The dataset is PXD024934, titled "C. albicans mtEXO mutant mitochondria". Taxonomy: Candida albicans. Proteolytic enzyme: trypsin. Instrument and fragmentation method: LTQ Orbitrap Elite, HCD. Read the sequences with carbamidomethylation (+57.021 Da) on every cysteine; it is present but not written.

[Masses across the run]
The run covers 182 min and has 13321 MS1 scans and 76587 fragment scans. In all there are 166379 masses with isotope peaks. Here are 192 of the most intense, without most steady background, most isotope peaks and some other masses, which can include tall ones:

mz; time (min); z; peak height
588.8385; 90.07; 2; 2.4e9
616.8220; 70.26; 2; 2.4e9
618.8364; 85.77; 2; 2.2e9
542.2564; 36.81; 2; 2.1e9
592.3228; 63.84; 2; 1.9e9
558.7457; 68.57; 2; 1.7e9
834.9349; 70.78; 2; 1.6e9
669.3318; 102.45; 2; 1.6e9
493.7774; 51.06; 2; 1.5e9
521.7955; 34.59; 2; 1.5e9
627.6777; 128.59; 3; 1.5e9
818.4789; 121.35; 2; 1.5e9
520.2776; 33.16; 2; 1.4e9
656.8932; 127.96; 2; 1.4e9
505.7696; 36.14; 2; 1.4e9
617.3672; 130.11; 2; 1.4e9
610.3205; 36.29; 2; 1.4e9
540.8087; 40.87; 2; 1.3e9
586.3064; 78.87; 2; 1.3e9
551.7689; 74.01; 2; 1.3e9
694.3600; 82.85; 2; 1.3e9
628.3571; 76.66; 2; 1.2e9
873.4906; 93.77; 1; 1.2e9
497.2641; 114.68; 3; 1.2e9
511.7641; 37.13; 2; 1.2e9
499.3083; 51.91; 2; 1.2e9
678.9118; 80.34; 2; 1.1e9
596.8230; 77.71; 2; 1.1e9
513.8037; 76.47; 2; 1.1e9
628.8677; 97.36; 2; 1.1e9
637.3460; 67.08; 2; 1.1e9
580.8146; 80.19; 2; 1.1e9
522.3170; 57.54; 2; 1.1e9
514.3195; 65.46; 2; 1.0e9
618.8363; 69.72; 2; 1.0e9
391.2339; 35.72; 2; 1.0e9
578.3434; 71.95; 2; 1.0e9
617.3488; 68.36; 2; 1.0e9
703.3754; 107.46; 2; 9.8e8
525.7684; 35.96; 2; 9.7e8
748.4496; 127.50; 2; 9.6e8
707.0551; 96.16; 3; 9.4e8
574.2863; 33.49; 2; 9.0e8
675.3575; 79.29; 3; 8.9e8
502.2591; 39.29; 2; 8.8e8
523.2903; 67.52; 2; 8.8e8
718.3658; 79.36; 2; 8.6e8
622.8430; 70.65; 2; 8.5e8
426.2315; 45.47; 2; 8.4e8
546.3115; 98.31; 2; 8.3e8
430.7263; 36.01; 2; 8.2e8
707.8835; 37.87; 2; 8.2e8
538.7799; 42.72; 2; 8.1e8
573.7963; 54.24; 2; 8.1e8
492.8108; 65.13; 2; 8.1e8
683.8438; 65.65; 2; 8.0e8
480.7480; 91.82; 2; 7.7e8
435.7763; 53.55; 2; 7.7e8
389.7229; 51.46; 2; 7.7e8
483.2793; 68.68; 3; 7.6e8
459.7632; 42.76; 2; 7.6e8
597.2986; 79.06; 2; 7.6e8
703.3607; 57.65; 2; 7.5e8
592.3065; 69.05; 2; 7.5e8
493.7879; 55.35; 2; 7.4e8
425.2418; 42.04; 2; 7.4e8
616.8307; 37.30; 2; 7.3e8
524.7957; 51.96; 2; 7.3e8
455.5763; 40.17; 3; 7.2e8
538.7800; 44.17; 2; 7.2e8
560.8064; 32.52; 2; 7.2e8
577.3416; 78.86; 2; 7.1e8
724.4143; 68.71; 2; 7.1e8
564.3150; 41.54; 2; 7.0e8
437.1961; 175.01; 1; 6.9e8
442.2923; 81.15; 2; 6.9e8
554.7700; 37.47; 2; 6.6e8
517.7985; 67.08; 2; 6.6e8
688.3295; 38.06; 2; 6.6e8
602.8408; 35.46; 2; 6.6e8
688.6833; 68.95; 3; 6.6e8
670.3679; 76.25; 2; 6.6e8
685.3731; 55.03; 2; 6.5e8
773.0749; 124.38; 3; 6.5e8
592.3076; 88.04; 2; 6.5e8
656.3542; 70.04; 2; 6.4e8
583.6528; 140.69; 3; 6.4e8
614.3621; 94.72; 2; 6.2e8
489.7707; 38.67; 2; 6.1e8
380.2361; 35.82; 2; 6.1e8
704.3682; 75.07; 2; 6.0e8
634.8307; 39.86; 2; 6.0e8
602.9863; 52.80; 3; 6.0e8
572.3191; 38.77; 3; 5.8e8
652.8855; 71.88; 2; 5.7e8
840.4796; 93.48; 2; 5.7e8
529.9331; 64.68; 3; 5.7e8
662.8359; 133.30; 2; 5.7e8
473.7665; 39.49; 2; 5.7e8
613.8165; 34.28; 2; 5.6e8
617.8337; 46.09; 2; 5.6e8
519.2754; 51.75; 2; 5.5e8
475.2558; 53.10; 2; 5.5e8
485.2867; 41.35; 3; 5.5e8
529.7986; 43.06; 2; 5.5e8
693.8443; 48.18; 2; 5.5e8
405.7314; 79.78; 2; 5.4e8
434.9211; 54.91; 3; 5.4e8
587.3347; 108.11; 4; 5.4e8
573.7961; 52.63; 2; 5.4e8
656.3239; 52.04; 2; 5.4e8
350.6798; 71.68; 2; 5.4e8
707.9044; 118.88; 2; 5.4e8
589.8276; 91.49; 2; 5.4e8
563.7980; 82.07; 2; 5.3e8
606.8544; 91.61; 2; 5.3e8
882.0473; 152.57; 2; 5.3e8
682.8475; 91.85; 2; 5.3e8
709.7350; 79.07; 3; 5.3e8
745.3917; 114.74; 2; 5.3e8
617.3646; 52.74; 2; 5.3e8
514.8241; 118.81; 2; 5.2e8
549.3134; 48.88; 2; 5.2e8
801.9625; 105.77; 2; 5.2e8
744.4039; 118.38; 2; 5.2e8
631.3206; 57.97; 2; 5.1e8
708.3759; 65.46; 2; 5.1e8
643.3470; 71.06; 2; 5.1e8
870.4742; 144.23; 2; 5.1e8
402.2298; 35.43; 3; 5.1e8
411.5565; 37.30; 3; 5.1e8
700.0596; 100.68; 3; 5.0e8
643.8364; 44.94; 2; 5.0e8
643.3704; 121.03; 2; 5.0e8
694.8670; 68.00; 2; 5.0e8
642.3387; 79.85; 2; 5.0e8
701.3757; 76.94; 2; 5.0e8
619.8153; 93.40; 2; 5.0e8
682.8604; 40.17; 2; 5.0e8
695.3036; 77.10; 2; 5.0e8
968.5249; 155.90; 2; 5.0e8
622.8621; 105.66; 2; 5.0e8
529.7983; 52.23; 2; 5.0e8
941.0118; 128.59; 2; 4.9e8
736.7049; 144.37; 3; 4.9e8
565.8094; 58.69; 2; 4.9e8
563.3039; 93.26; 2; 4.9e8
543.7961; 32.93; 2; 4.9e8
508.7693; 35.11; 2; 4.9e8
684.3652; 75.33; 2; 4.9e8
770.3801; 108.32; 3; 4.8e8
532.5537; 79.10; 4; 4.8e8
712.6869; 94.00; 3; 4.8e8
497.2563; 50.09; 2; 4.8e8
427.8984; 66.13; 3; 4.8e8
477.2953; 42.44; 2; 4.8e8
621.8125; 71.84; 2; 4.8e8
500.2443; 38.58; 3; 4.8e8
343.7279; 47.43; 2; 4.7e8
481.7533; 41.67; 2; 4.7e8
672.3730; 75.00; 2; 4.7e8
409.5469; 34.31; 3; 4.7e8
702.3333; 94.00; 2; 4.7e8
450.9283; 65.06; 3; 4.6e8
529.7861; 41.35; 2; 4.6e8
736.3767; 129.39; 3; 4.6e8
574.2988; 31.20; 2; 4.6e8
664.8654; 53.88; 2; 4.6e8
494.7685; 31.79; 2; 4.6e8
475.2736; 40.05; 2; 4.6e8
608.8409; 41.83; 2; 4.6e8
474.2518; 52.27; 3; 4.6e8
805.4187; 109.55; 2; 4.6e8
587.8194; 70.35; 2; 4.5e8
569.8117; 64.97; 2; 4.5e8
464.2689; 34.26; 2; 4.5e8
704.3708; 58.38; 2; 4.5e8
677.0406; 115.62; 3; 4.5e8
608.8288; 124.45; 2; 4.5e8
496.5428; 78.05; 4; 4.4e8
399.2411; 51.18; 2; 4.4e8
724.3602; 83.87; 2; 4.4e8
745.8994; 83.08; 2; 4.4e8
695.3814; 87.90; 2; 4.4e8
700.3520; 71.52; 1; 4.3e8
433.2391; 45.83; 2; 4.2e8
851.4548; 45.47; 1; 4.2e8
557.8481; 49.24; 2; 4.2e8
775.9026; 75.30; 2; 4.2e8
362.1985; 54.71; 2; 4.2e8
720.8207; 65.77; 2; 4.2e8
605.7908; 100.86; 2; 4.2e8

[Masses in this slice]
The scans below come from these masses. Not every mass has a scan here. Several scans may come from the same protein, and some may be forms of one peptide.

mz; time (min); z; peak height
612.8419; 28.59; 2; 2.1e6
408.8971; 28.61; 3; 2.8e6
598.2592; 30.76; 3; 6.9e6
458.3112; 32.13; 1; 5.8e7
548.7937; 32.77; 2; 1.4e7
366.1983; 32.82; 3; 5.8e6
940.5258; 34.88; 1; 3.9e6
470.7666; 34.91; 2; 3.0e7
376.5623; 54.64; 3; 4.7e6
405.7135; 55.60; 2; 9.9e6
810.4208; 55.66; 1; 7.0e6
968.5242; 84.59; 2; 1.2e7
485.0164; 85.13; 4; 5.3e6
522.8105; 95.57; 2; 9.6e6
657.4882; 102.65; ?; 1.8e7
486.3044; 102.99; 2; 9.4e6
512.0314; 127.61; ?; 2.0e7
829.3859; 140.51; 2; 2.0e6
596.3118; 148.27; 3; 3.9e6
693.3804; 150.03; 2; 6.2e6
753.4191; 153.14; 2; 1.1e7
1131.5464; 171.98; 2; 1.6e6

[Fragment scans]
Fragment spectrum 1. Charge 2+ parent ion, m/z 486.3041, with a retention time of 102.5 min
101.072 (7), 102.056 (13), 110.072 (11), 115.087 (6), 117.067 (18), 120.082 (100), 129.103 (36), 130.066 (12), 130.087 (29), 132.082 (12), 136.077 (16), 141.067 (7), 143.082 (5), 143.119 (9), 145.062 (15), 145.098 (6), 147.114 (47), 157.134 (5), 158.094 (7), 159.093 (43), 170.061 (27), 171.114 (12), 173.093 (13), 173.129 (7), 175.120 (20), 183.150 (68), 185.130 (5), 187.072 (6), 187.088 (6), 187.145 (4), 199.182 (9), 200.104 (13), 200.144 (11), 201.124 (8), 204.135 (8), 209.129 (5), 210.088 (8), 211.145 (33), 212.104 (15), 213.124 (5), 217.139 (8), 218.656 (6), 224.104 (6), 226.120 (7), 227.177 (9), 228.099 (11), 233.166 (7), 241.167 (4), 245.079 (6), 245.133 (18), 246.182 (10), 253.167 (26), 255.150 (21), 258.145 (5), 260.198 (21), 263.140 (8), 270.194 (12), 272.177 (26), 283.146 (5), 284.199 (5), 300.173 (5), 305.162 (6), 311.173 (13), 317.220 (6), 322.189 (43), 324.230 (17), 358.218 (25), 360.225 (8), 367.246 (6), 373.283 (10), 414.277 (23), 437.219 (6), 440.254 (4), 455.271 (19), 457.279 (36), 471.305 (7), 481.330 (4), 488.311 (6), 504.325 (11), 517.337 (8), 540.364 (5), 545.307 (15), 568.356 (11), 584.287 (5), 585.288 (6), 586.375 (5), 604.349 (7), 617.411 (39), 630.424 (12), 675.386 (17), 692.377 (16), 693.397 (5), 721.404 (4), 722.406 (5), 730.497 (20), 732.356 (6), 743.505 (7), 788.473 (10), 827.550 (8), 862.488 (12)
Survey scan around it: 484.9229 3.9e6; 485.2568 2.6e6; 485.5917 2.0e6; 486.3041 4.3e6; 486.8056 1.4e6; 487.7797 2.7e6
Rank 1: GSPIIMLIK
Conf.: 99%
Runners-up: none in contention
Protein: Solute carrier family 66 member 3 (CAALFM_C203290WA, A0A1D8PGX4)
Peak assignments:
mz,ion
147.114,y1
617.411,y5
129.103,y1-H2O
130.087,y1-NH3
414.277,y7 2+
260.198,y2
730.497,y6
117.067,a2
145.062,b2
504.325,y4
373.283,y3
827.550,y7
224.104,b3-H2O

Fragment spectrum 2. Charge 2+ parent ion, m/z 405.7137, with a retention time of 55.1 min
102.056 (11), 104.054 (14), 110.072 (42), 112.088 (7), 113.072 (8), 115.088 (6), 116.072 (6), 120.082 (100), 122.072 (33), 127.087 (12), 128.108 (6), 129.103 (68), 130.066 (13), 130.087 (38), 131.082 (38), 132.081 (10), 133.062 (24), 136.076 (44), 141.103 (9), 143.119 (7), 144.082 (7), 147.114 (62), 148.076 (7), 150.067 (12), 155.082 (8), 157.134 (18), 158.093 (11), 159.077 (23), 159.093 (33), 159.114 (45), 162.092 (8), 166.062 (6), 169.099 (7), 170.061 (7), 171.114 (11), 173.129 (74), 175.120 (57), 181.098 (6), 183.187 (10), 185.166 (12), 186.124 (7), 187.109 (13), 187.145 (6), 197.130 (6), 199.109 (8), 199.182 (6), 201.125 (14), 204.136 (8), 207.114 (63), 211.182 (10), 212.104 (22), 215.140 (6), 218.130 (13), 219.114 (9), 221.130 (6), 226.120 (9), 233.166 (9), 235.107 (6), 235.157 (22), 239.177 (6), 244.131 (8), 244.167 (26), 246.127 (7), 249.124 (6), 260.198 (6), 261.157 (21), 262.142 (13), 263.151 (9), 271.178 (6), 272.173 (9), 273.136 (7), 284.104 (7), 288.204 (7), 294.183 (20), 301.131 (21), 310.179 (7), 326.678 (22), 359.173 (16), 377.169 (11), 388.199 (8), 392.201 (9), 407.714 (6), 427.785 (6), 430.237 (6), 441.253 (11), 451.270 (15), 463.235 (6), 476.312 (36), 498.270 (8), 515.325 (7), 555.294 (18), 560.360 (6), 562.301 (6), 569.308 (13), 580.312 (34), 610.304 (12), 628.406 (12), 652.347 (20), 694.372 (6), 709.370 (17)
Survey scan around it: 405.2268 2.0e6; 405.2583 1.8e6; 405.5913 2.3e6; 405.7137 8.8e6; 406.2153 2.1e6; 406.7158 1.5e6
Rank 1: TGPNFFK
Conf.: 99%
Runners-up: none in contention
Protein: Selenoprotein O (CAALFM_C110730WA, A0A1D8PF26)
Peak assignments:
mz,ion
120.082,F immonium
129.103,y1-H2O
147.114,y1
130.087,y1-NH3
131.082,a2
159.077,b2
326.678,y5 2+
652.347,y5
294.183,y2
555.294,y4
709.370,y6
359.173,int PNF
441.253,y3

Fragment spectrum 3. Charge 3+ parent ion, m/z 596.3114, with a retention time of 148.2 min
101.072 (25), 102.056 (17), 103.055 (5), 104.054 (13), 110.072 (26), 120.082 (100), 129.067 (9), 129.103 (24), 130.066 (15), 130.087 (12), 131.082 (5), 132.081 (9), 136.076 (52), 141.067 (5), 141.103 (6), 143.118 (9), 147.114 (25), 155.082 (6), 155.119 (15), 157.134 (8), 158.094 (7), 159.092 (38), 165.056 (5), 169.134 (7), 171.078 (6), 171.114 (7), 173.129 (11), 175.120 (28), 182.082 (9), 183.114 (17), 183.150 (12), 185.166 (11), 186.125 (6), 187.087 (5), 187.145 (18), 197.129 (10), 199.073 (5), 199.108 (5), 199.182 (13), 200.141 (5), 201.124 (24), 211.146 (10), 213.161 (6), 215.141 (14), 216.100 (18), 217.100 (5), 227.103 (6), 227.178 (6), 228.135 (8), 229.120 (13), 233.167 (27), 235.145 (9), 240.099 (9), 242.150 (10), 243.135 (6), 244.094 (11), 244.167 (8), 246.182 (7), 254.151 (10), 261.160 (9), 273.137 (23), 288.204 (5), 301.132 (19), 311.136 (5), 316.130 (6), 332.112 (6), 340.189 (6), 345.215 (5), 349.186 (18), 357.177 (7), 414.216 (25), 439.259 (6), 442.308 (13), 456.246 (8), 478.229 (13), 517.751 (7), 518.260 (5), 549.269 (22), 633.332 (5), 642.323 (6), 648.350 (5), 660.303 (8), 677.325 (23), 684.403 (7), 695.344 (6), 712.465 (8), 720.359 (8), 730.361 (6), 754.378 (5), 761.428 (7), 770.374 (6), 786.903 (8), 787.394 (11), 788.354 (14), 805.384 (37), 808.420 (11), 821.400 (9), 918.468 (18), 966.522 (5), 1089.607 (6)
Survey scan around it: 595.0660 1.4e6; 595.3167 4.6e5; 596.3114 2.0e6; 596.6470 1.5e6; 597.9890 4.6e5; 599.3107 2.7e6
Rank 1: NWILDQVIQQAESSR
Conf.: 99%
Runners-up: none in contention
Protein: Selenoprotein O (CAALFM_C110730WA, A0A1D8PF26)
Peak assignments:
mz,ion
159.092,W immonium
805.384,y7
175.120,y1
414.216,b3
101.072,Q immonium
677.325,y6
273.137,a2
549.269,y5
301.132,b2
349.186,y3
918.468,y8
102.056,E immonium
788.354,y7-NH3
478.229,y4
660.303,y6-NH3
456.246,int LDQV
357.177,int LDQ
158.094,y1-NH3
642.323,b5

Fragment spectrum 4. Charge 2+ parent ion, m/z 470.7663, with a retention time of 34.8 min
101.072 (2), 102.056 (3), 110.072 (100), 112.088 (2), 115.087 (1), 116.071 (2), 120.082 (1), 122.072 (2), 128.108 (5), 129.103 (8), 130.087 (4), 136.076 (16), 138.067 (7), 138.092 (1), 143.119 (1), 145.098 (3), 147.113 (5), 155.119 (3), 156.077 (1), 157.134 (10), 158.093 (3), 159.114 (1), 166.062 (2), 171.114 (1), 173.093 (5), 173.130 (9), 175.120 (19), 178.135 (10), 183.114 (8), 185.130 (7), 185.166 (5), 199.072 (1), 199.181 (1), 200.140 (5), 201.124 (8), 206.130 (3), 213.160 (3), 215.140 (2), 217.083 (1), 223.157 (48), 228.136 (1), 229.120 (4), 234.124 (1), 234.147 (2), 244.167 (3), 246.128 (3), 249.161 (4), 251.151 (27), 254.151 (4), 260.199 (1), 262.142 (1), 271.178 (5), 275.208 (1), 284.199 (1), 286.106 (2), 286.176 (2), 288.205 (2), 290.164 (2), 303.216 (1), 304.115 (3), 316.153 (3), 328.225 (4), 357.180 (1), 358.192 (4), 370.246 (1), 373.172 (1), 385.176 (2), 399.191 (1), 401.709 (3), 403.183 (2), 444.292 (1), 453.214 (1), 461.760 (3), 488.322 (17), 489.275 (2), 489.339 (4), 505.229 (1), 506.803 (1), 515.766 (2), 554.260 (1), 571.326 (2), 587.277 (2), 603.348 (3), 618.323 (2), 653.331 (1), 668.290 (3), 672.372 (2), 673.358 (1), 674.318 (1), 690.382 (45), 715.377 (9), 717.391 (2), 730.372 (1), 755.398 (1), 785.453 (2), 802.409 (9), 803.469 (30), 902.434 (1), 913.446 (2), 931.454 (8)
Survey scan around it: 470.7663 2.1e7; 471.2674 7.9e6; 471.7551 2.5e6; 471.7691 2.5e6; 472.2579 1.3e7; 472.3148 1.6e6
Rank 1: HLSDTVLR
Conf.: 99%
Runners-up: none in contention
Protein: Solute carrier family 66 member 3 (CAALFM_C203290WA, A0A1D8PGX4)
Peak assignments:
mz,ion
110.072,H immonium
223.157,a2
690.382,y6
803.469,y7
251.151,b2
175.120,y1
488.322,y4
173.130,int LS-CO
201.124,int LS
183.114,int LS-H2O
271.178,y2-NH3
185.166,int VL-CO
158.093,y1-NH3
461.760,parent-H2O 2+
304.115,int SDT
603.348,y5
213.160,int VL
316.153,int LSD
286.106,int SDT-H2O
288.205,y2
112.088,R-NH3 immonium
672.372,y6-H2O
785.453,y7-H2O
403.183,int SDTV
453.214,b4
673.358,y6-NH3
554.260,b5
653.331,b6
217.083,int DT
370.246,y3-NH3
199.072,int DT-H2O

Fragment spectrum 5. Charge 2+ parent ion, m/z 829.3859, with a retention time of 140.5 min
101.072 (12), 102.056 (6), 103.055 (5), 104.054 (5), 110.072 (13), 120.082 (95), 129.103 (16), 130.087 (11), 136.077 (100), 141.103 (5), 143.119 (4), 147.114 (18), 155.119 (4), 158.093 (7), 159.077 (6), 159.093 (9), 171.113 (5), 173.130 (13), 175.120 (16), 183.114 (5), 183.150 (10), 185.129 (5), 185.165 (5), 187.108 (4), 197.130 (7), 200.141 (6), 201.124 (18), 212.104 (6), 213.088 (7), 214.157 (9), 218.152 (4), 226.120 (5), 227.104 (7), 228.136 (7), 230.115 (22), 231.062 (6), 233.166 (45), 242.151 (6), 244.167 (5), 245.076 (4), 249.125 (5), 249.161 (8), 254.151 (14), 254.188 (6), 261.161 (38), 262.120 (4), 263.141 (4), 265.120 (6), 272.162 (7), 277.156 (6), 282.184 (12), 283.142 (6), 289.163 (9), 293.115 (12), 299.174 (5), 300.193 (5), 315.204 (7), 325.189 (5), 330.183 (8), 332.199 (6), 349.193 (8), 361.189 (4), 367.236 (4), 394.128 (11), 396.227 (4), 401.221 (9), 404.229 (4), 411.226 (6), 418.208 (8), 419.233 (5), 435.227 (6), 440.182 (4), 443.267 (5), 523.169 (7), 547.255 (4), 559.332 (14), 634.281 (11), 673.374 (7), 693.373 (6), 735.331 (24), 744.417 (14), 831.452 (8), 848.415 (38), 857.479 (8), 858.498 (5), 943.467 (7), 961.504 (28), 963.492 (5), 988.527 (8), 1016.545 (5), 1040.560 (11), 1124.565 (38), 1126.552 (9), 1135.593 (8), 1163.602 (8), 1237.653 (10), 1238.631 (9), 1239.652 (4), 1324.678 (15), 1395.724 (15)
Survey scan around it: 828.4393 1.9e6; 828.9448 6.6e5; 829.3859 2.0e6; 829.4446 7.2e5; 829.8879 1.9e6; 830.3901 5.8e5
Rank 1: DDYEFMIANPLAMK
Conf.: 95%
Runners-up: none in contention
Protein: Selenoprotein O (CAALFM_C110730WA, A0A1D8PF26)
Peak assignments:
mz,ion
136.077,Y immonium
120.082,F immonium
147.114,y1
129.103,y1-H2O
744.417,y7
559.332,y5
282.184,int PLA
394.128,b3
130.087,y1-NH3
988.527,y9
1135.593,y10
349.193,y3
673.374,y6
523.169,b4
283.142,int ANP
102.056,E immonium
231.062,b2
104.054,M immonium
299.174,int IAN
325.189,int NPL
396.227,int IANP
440.182,int YEF
Probably co-isolated: FLASLYILTSEEGGR, 2+, precursor 828.44. Ions: y1 175.120, b2 261.161, y3 289.163, b3 332.199, y4 418.208, b4 419.233, y6 634.281, y7 735.331, y8 848.415, y9 961.504, y10 1124.565, y11 1237.653, y12 1324.678, y13 1395.724

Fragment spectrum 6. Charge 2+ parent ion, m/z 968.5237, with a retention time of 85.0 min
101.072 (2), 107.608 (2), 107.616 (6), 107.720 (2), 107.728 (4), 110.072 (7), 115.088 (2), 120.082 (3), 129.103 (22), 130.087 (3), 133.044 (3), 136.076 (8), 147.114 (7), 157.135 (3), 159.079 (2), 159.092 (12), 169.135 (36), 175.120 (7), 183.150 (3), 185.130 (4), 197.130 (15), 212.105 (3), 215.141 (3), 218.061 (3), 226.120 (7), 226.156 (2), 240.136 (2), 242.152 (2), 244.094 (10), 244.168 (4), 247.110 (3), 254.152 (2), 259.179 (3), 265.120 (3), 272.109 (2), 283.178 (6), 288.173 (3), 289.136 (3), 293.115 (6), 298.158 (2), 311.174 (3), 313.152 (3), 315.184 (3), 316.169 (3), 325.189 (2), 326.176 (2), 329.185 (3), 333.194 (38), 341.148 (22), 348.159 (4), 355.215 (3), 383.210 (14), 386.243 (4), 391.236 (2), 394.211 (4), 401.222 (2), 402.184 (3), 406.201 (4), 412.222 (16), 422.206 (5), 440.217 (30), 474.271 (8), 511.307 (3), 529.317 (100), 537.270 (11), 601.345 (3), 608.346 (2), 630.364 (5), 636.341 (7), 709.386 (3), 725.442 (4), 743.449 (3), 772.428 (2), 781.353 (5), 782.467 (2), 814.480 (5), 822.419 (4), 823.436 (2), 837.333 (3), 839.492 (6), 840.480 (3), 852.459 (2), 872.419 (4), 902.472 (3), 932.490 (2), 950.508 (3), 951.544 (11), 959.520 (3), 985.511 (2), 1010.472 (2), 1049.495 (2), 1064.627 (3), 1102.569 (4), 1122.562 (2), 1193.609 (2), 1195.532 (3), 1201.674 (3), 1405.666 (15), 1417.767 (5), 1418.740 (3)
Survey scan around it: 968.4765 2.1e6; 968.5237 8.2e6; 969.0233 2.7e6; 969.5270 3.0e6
Rank 1: EYIISEHLHAIGVPTTR
Conf.: 99%
Runners-up: none in contention
Protein: Selenoprotein O (CAALFM_C110730WA, A0A1D8PF26)
Peak assignments:
mz,ion
951.544,y9
474.271,y4
136.076,Y immonium
110.072,H immonium
175.120,y1
293.115,b2
1417.767,y13
630.364,y6
814.480,y8
725.442,y7-H2O
406.201,b3
872.419,b7
601.345,y11 2+
959.520,parent-H2O 2+
743.449,y7
265.120,a2
1064.627,y10
1201.674,y11
709.386,y13 2+
985.511,b8
1193.609,b10
1122.562,b9

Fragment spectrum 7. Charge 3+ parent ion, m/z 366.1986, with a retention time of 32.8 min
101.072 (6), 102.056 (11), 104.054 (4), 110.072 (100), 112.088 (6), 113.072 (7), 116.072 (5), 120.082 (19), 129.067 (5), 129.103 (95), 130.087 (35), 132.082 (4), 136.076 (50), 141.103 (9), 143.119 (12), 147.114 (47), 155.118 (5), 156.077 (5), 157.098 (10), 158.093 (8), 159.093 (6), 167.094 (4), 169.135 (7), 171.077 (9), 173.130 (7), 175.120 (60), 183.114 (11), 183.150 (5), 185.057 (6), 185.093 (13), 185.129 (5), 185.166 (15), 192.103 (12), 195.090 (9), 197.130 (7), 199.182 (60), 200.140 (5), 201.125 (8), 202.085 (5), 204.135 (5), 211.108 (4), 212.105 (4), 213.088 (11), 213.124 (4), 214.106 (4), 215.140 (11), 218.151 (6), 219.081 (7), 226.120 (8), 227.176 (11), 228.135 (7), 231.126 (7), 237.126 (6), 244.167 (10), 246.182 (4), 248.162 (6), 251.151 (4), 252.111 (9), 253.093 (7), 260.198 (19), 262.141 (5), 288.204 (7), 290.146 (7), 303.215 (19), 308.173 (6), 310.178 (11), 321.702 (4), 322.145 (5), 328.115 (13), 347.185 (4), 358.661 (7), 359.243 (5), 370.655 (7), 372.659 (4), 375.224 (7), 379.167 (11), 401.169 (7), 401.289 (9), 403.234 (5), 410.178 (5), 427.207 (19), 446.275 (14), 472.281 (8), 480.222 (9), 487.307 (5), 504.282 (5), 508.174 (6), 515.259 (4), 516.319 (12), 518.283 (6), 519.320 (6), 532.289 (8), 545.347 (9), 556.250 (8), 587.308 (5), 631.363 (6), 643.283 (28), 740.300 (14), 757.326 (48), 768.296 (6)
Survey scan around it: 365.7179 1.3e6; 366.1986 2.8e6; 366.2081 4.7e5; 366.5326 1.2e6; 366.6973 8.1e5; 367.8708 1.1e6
Rank 1: LLINSEHDR
Conf.: 99%
Runners-up: none in contention
Protein: Solute carrier family 66 member 3 (CAALFM_C203290WA, A0A1D8PGX4)
Peak assignments:
mz,ion
110.072,H immonium
199.182,a2
175.120,y1
757.326,y6
643.283,y5
427.207,y3
740.300,y6-NH3
227.176,b2
102.056,E immonium
379.167,y6 2+
158.093,y1-NH3
556.250,y4
290.146,y2
370.655,y6-NH3 2+
112.088,R-NH3 immonium
322.145,y5 2+
410.178,y3-NH3
214.106,y3 2+

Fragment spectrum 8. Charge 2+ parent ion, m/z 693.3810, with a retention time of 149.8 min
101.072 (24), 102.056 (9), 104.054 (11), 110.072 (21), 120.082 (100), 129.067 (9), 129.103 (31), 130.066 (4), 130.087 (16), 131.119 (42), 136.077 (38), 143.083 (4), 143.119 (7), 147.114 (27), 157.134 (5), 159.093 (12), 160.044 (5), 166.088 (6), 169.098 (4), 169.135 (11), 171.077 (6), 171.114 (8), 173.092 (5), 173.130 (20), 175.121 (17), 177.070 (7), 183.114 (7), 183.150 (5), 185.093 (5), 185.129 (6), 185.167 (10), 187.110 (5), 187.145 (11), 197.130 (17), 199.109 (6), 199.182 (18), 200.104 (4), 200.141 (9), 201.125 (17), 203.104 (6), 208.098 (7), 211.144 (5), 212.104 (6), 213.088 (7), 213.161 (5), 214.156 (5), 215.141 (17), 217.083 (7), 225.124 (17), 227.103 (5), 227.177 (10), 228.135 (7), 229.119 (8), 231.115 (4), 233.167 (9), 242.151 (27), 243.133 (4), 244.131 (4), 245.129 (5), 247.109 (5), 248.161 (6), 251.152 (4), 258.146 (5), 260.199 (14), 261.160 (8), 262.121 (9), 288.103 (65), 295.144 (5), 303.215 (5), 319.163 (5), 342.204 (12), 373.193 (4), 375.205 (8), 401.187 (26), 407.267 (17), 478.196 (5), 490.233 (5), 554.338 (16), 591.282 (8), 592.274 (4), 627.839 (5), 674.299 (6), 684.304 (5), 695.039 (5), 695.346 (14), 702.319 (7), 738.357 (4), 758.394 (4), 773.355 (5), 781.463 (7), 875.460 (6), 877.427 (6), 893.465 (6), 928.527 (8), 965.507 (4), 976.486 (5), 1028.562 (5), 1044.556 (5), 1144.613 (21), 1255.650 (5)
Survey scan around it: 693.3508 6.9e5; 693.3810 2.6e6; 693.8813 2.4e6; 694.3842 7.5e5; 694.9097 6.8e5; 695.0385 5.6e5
Rank 1: IQTDFNLFFLK
Conf.: 99%
Runners-up: none in contention
Protein: Selenoprotein O (CAALFM_C110730WA, A0A1D8PF26)
Peak assignments:
mz,ion
120.082,F immonium
129.103,y1-H2O
147.114,y1
242.151,b2
101.072,Q immonium
1144.613,y9
225.124,b2-NH3
407.267,y3
130.087,y1-NH3
554.338,y4
260.199,y2
375.205,int FNL
928.527,y7
702.319,b6-NH3
781.463,y6
490.233,int DFNL
214.156,a2
478.196,int TDFN
1255.650,y10-NH3
627.839,y10-H2O 2+

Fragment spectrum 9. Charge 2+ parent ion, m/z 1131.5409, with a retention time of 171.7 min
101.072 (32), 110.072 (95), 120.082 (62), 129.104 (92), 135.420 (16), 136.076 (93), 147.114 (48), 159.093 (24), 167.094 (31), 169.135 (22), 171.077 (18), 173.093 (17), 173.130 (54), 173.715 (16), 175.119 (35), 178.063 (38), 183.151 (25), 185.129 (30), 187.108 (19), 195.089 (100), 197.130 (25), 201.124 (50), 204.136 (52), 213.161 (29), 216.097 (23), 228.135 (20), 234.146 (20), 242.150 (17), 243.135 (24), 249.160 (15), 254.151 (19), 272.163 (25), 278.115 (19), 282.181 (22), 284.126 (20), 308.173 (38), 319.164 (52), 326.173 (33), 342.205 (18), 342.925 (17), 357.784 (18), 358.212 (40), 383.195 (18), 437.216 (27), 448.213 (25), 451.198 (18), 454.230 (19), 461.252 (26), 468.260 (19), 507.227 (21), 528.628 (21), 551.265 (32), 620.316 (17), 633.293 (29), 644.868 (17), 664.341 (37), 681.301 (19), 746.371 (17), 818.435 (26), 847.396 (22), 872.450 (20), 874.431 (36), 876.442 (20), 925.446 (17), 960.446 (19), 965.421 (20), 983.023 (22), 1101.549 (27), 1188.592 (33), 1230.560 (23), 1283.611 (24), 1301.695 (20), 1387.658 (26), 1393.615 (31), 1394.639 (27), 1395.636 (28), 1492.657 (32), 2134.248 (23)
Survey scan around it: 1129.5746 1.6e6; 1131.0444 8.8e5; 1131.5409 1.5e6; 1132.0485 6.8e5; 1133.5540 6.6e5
Rank 1: none found

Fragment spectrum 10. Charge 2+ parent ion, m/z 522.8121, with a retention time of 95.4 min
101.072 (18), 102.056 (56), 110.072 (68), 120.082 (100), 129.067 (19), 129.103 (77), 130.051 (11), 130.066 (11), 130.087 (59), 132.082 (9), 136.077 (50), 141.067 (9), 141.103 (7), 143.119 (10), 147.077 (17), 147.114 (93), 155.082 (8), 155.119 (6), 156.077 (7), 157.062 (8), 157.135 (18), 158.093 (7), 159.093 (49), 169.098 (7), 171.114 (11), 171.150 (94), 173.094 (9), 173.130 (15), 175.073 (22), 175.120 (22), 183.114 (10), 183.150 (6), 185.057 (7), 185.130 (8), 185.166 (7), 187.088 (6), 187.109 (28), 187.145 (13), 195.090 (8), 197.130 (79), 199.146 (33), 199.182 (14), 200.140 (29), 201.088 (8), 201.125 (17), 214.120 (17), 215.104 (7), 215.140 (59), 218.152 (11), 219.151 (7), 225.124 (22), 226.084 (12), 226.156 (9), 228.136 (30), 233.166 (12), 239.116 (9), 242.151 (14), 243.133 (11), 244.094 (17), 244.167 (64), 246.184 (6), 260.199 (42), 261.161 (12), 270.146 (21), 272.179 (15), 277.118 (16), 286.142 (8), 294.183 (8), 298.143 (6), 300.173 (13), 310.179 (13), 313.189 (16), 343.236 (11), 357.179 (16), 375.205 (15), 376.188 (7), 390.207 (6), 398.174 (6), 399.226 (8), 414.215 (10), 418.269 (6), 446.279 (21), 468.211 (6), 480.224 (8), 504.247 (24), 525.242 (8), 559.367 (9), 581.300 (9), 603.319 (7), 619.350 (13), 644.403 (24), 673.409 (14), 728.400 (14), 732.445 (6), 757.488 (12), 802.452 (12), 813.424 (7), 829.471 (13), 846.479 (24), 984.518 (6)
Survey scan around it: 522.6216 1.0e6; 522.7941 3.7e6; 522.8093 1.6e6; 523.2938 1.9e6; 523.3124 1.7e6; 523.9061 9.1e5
Rank 1: VVNLFEVPK
Conf.: 85%
Runners-up: none in contention
Protein: Selenoprotein O (CAALFM_C110730WA, A0A1D8PF26)
Peak assignments:
mz,ion
120.082,F immonium
171.150,a2
147.114,y1
129.103,y1-H2O
244.167,y2
130.087,y1-NH3
102.056,E immonium
199.146,b2
504.247,int NLFE
846.479,y7
313.189,b3
375.205,int NLF
619.350,y5
310.179,y5 2+
343.236,y3
226.156,y2-H2O
376.188,int FEV
390.207,int LFE

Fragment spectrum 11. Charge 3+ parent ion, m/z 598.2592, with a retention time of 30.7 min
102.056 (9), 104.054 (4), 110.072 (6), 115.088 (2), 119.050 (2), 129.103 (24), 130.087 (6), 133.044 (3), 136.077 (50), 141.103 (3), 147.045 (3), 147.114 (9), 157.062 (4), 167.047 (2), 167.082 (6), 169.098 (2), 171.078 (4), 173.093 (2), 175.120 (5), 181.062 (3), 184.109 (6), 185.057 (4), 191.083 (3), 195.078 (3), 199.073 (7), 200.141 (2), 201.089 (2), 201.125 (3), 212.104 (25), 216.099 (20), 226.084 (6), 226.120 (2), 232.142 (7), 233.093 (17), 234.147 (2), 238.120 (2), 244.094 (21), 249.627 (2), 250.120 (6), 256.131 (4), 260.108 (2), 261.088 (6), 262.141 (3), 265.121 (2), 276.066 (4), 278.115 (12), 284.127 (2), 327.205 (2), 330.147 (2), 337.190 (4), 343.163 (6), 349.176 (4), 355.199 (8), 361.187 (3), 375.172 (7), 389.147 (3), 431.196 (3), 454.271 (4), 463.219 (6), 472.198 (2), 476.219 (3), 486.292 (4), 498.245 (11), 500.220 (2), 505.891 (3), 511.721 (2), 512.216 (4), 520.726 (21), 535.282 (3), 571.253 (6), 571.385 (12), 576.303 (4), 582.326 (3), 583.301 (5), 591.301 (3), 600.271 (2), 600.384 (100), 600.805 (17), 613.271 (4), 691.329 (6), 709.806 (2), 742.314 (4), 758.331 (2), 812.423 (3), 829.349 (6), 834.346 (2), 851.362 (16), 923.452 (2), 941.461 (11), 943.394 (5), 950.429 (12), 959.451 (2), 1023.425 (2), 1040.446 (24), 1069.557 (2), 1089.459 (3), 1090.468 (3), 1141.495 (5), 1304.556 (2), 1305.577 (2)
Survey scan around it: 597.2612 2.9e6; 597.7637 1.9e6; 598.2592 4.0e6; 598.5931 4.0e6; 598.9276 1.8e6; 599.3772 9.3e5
Rank 1: YNPNYTPNSEDHEGR
Conf.: 99%
Runners-up: none in contention
Protein: Selenoprotein O (CAALFM_C110730WA, A0A1D8PF26)
Peak assignments:
mz,ion
136.077,Y immonium
1040.446,y9
520.726,y9 2+
278.115,b2
498.245,y4
102.056,E immonium
232.142,y2
375.172,b3
261.088,b2-NH3
250.120,a2
110.072,H immonium
829.349,y7
571.253,y10 2+
943.394,y8
1141.495,y10
175.120,y1
512.216,y9-NH3 2+
613.271,y5
742.314,y6
505.891,y13 3+
476.219,int PNYT
361.187,y3
472.198,y8 2+
1023.425,y9-NH3
709.806,y12 2+
1304.556,y11
511.721,y9-H2O 2+
249.627,y4 2+
758.331,y13 2+

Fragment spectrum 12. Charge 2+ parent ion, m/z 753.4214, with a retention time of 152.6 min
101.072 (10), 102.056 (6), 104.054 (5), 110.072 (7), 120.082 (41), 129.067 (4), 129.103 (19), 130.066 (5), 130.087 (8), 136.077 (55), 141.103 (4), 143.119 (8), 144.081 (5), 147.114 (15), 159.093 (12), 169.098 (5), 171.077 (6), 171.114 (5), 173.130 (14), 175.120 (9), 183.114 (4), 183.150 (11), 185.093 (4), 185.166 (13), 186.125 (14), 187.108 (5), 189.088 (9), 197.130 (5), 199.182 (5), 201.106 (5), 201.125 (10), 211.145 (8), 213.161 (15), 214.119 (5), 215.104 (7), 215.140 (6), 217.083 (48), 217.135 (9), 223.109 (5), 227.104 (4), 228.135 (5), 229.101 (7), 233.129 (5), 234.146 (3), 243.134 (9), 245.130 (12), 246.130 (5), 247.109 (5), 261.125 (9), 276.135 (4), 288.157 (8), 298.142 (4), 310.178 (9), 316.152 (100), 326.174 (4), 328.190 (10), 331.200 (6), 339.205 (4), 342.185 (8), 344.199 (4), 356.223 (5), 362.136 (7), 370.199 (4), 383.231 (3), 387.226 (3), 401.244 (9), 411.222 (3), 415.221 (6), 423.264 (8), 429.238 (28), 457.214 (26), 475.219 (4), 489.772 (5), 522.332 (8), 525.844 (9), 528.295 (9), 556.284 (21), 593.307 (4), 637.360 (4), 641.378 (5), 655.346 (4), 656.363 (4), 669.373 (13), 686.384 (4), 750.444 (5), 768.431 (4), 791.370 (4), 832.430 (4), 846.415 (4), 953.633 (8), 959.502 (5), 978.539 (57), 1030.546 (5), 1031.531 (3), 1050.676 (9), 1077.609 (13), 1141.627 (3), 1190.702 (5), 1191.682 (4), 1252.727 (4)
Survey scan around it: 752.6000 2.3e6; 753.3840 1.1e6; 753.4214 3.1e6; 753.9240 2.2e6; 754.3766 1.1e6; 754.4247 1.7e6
Rank 1: TDVIVPMLDVLYK
Conf.: 99%
Runners-up: none in contention
Protein: Selenoprotein O (CAALFM_C110730WA, A0A1D8PF26)
Peak assignments:
mz,ion
316.152,b3
978.539,y8
136.077,Y immonium
217.083,b2
429.238,b4
457.214,int PMLD
556.284,int PMLDV
129.103,y1-H2O
213.161,int VI
147.114,y1
1077.609,y9
669.373,int PMLDVL
185.166,int VI-CO
328.190,int DVI
310.178,y2
189.088,a2
401.244,a4
423.264,y3
522.332,y4
130.087,y1-NH3
342.185,int PML
288.157,a3
215.104,int DV
229.101,int PM
187.108,int DV-CO
197.130,int VP
1190.702,y10
489.772,y8 2+
104.054,M immonium
201.106,int PM-CO
750.444,y6
637.360,y5
298.142,b3-H2O
411.222,b4-H2O

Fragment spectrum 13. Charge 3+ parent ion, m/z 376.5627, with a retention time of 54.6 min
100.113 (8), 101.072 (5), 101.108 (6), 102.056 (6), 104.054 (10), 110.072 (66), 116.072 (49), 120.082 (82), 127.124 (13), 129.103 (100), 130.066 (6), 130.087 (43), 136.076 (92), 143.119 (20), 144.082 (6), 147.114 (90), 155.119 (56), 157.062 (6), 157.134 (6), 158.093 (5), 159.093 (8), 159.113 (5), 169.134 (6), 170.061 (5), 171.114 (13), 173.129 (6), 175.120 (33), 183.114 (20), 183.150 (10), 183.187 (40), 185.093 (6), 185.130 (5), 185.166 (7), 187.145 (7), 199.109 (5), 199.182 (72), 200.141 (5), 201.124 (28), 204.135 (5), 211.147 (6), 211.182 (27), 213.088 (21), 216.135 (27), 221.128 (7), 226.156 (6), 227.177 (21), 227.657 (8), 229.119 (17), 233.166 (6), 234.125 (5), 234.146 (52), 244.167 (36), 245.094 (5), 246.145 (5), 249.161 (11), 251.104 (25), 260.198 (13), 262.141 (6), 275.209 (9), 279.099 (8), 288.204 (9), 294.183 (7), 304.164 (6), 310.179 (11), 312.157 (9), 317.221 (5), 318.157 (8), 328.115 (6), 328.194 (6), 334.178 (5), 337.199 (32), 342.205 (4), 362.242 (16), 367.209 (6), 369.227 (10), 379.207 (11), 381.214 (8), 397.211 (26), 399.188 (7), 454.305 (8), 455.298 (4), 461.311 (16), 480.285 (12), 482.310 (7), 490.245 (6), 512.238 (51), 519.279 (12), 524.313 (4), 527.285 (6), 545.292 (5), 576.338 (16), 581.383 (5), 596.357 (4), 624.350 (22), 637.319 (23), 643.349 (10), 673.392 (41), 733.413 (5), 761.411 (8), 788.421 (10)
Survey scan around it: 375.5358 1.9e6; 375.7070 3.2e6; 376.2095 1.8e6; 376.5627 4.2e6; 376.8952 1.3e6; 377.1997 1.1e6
Rank 1: LLLDPDVSKK
Conf.: 99%
Runners-up: none in contention
Protein: Solute carrier family 66 member 3 (CAALFM_C203290WA, A0A1D8PGX4)
Peak assignments:
mz,ion
129.103,y1-H2O
147.114,y1
199.182,a2
130.087,y1-NH3
673.392,y6
337.199,y6 2+
227.177,b2
576.338,y5
461.311,y4
362.242,y3
788.421,y7
275.209,y2
312.157,int PDV
399.188,int PDVS
328.115,int DPD
527.285,int PDVSK
328.194,y6-H2O 2+
101.108,K immonium
342.205,int LLD

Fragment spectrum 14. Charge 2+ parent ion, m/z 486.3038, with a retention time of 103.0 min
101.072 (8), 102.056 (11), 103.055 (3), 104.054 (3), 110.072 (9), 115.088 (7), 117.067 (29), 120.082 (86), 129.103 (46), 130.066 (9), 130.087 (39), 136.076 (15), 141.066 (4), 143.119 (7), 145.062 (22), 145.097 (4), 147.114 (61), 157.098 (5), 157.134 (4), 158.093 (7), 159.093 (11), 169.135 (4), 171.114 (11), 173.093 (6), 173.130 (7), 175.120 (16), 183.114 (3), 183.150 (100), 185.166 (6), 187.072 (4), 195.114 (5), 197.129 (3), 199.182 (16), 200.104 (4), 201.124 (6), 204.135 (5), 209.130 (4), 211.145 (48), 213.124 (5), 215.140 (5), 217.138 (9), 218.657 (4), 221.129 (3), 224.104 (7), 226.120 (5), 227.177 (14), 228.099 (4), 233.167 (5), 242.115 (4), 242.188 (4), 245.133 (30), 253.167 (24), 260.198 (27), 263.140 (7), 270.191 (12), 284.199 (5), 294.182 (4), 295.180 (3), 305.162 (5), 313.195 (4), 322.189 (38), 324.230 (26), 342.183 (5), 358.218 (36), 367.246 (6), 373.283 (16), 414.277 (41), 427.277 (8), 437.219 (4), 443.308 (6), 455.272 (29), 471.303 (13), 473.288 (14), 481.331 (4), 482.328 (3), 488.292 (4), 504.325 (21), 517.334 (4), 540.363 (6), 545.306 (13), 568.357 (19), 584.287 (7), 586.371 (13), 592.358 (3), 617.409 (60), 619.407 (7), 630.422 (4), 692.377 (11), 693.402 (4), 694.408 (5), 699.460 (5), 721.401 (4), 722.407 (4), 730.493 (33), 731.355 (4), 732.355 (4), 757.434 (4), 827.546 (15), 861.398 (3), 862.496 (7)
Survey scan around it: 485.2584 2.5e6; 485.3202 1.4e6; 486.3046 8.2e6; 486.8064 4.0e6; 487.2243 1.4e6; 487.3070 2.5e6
Same precursor as scan 1. Recurring here: scan 1's y1, y2, y3, y4, y5, y6, y7 and y7 2+.
Rank 1: GSPIIMLIK
Conf.: 99%
Runners-up: none in contention
Protein: Solute carrier family 66 member 3 (CAALFM_C203290WA, A0A1D8PGX4)
Peak assignments:
mz,ion
147.114,y1
617.409,y5
129.103,y1-H2O
414.277,y7 2+
130.087,y1-NH3
358.218,int IIM
730.493,y6
455.272,int PIIM
117.067,a2
260.198,y2
324.230,int PII
145.062,b2
504.325,y4
568.357,int PIIML
373.283,y3
827.546,y7
471.303,int IIML
224.104,b3-H2O
242.115,b3
242.188,y2-H2O
104.054,M immonium

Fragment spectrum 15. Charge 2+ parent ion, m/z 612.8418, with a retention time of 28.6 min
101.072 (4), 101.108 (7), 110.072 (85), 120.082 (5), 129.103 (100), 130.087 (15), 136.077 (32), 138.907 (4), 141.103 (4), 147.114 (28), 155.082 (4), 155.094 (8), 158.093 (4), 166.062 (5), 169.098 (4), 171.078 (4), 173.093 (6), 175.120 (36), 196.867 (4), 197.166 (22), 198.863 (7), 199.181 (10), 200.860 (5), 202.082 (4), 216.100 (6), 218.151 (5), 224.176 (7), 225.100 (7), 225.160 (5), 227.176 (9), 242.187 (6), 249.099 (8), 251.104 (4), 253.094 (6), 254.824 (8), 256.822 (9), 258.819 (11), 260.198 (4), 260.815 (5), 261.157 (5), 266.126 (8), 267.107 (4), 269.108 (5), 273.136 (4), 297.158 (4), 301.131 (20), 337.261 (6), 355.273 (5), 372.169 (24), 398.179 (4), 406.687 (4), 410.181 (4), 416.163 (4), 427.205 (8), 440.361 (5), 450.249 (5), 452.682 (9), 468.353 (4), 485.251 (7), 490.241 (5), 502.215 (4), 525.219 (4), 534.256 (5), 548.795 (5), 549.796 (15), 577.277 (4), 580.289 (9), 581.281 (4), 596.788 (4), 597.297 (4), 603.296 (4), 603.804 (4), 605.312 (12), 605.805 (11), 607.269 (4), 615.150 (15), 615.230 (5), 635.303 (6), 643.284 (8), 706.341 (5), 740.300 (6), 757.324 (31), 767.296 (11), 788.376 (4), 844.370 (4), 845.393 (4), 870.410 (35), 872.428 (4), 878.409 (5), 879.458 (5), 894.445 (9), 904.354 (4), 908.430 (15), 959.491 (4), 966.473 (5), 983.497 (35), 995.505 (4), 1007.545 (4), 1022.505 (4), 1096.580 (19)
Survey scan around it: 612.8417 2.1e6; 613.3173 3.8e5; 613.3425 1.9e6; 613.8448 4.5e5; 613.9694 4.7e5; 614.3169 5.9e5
Compared with scan 7, the neutral mass is about 128.10 Da heavier. Shared peaks include that scan's y1, y3, y5 and y6. Shifted by that mass: that scan's b2 to 355.273 (b3 here).
Rank 1: KLLINSEHDR
Conf.: 99%
Runners-up: none in contention
Protein: Solute carrier family 66 member 3 (CAALFM_C203290WA, A0A1D8PGX4)
Peak assignments:
mz,ion
110.072,H immonium
175.120,y1
870.410,y7
983.497,y8
757.324,y6
1096.580,y9
643.284,y5
427.205,y3
224.176,b2-H2O
101.108,a1
242.187,b2
337.261,b3-H2O
740.300,y6-NH3
548.795,y9 2+
225.160,b2-NH3
355.273,b3
966.473,y8-NH3
440.361,a4
158.093,y1-NH3
410.181,y3-NH3
468.353,b4

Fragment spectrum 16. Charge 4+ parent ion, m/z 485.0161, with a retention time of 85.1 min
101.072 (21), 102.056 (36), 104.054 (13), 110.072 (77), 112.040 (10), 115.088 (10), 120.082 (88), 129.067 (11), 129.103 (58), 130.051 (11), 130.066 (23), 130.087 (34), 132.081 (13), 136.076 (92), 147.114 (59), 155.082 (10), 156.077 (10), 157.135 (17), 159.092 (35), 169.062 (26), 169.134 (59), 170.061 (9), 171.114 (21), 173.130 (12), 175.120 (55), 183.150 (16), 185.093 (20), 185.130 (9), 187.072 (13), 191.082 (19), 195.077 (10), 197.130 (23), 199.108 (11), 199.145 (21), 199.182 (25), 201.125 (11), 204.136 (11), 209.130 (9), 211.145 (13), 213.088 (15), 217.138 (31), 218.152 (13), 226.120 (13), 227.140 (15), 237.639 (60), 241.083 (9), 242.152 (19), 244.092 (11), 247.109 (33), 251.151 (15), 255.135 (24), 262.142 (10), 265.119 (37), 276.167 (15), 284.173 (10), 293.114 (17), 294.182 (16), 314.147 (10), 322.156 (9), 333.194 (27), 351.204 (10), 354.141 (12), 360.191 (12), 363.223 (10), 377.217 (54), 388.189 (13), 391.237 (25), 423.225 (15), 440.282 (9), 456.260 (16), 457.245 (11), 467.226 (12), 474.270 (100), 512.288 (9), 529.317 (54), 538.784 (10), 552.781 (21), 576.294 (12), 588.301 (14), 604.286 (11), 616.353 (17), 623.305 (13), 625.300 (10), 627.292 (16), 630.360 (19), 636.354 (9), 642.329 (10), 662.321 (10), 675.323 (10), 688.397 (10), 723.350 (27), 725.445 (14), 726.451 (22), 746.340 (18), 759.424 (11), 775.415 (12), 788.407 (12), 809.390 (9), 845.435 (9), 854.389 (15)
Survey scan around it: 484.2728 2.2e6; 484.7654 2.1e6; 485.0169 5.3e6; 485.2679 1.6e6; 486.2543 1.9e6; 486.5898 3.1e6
Rank 1: EYIISEHLHAIGVPTTR picked at isotope +1
Conf.: 90%
Runners-up: none in contention
Protein: Selenoprotein O (CAALFM_C110730WA, A0A1D8PF26)
Peak assignments:
mz,ion
474.270,y4
136.076,Y immonium
110.072,H immonium
237.639,y4 2+
175.120,y1
377.217,y3
265.119,a2
102.056,a1
552.781,b9-H2O 2+
242.152,int AIG
630.360,y6
293.114,b2
456.260,y4-H2O
276.167,y2
588.301,b5-H2O
388.189,b3-H2O
467.226,int ISEH
354.141,int SEH
360.191,y3-NH3
457.245,y4-NH3
363.223,y7-H2O 2+

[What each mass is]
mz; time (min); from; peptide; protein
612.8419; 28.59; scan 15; KLLINSEHDR; Solute carrier family 66 member 3 (A0A1D8PGX4)
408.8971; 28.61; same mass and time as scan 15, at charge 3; KLLINSEHDR; Solute carrier family 66 member 3 (A0A1D8PGX4)
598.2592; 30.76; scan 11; YNPNYTPNSEDHEGR; Selenoprotein O (A0A1D8PF26)
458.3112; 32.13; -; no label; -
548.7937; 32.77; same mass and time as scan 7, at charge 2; LLINSEHDR; Solute carrier family 66 member 3 (A0A1D8PGX4)
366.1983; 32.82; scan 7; LLINSEHDR; Solute carrier family 66 member 3 (A0A1D8PGX4)
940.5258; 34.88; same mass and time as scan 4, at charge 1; HLSDTVLR; Solute carrier family 66 member 3 (A0A1D8PGX4)
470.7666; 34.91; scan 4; HLSDTVLR; Solute carrier family 66 member 3 (A0A1D8PGX4)
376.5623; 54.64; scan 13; LLLDPDVSKK; Solute carrier family 66 member 3 (A0A1D8PGX4)
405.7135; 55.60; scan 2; TGPNFFK; Selenoprotein O (A0A1D8PF26)
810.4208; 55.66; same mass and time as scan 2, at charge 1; TGPNFFK; Selenoprotein O (A0A1D8PF26)
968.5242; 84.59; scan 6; EYIISEHLHAIGVPTTR; Selenoprotein O (A0A1D8PF26)
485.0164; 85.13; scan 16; EYIISEHLHAIGVPTTR picked at isotope +1; Selenoprotein O (A0A1D8PF26)
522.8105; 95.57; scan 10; VVNLFEVPK; Selenoprotein O (A0A1D8PF26)
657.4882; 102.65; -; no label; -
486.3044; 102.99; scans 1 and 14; GSPIIMLIK; Solute carrier family 66 member 3 (A0A1D8PGX4)
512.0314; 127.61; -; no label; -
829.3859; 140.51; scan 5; DDYEFMIANPLAMK; Selenoprotein O (A0A1D8PF26)
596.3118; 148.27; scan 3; NWILDQVIQQAESSR; Selenoprotein O (A0A1D8PF26)
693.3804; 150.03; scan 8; IQTDFNLFFLK; Selenoprotein O (A0A1D8PF26)
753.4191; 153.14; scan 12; TDVIVPMLDVLYK; Selenoprotein O (A0A1D8PF26)
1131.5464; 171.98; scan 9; no label; -

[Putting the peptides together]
- Scans 1, 4, 7, 13, 14 and 15: 5 peptides of Solute carrier family 66 member 3 (CAALFM_C203290WA, A0A1D8PGX4). These scans cover residues 2-20, 61-70 and 206-213 of its 282 residues.
- Scans 2, 3, 5, 6, 8, 10, 11, 12 and 16: 8 peptides of Selenoprotein O (CAALFM_C110730WA, A0A1D8PF26). These scans cover residues 70-83, 142-150, 189-205, 281-287, 350-364, 461-484 and 557-571 of its 624 residues.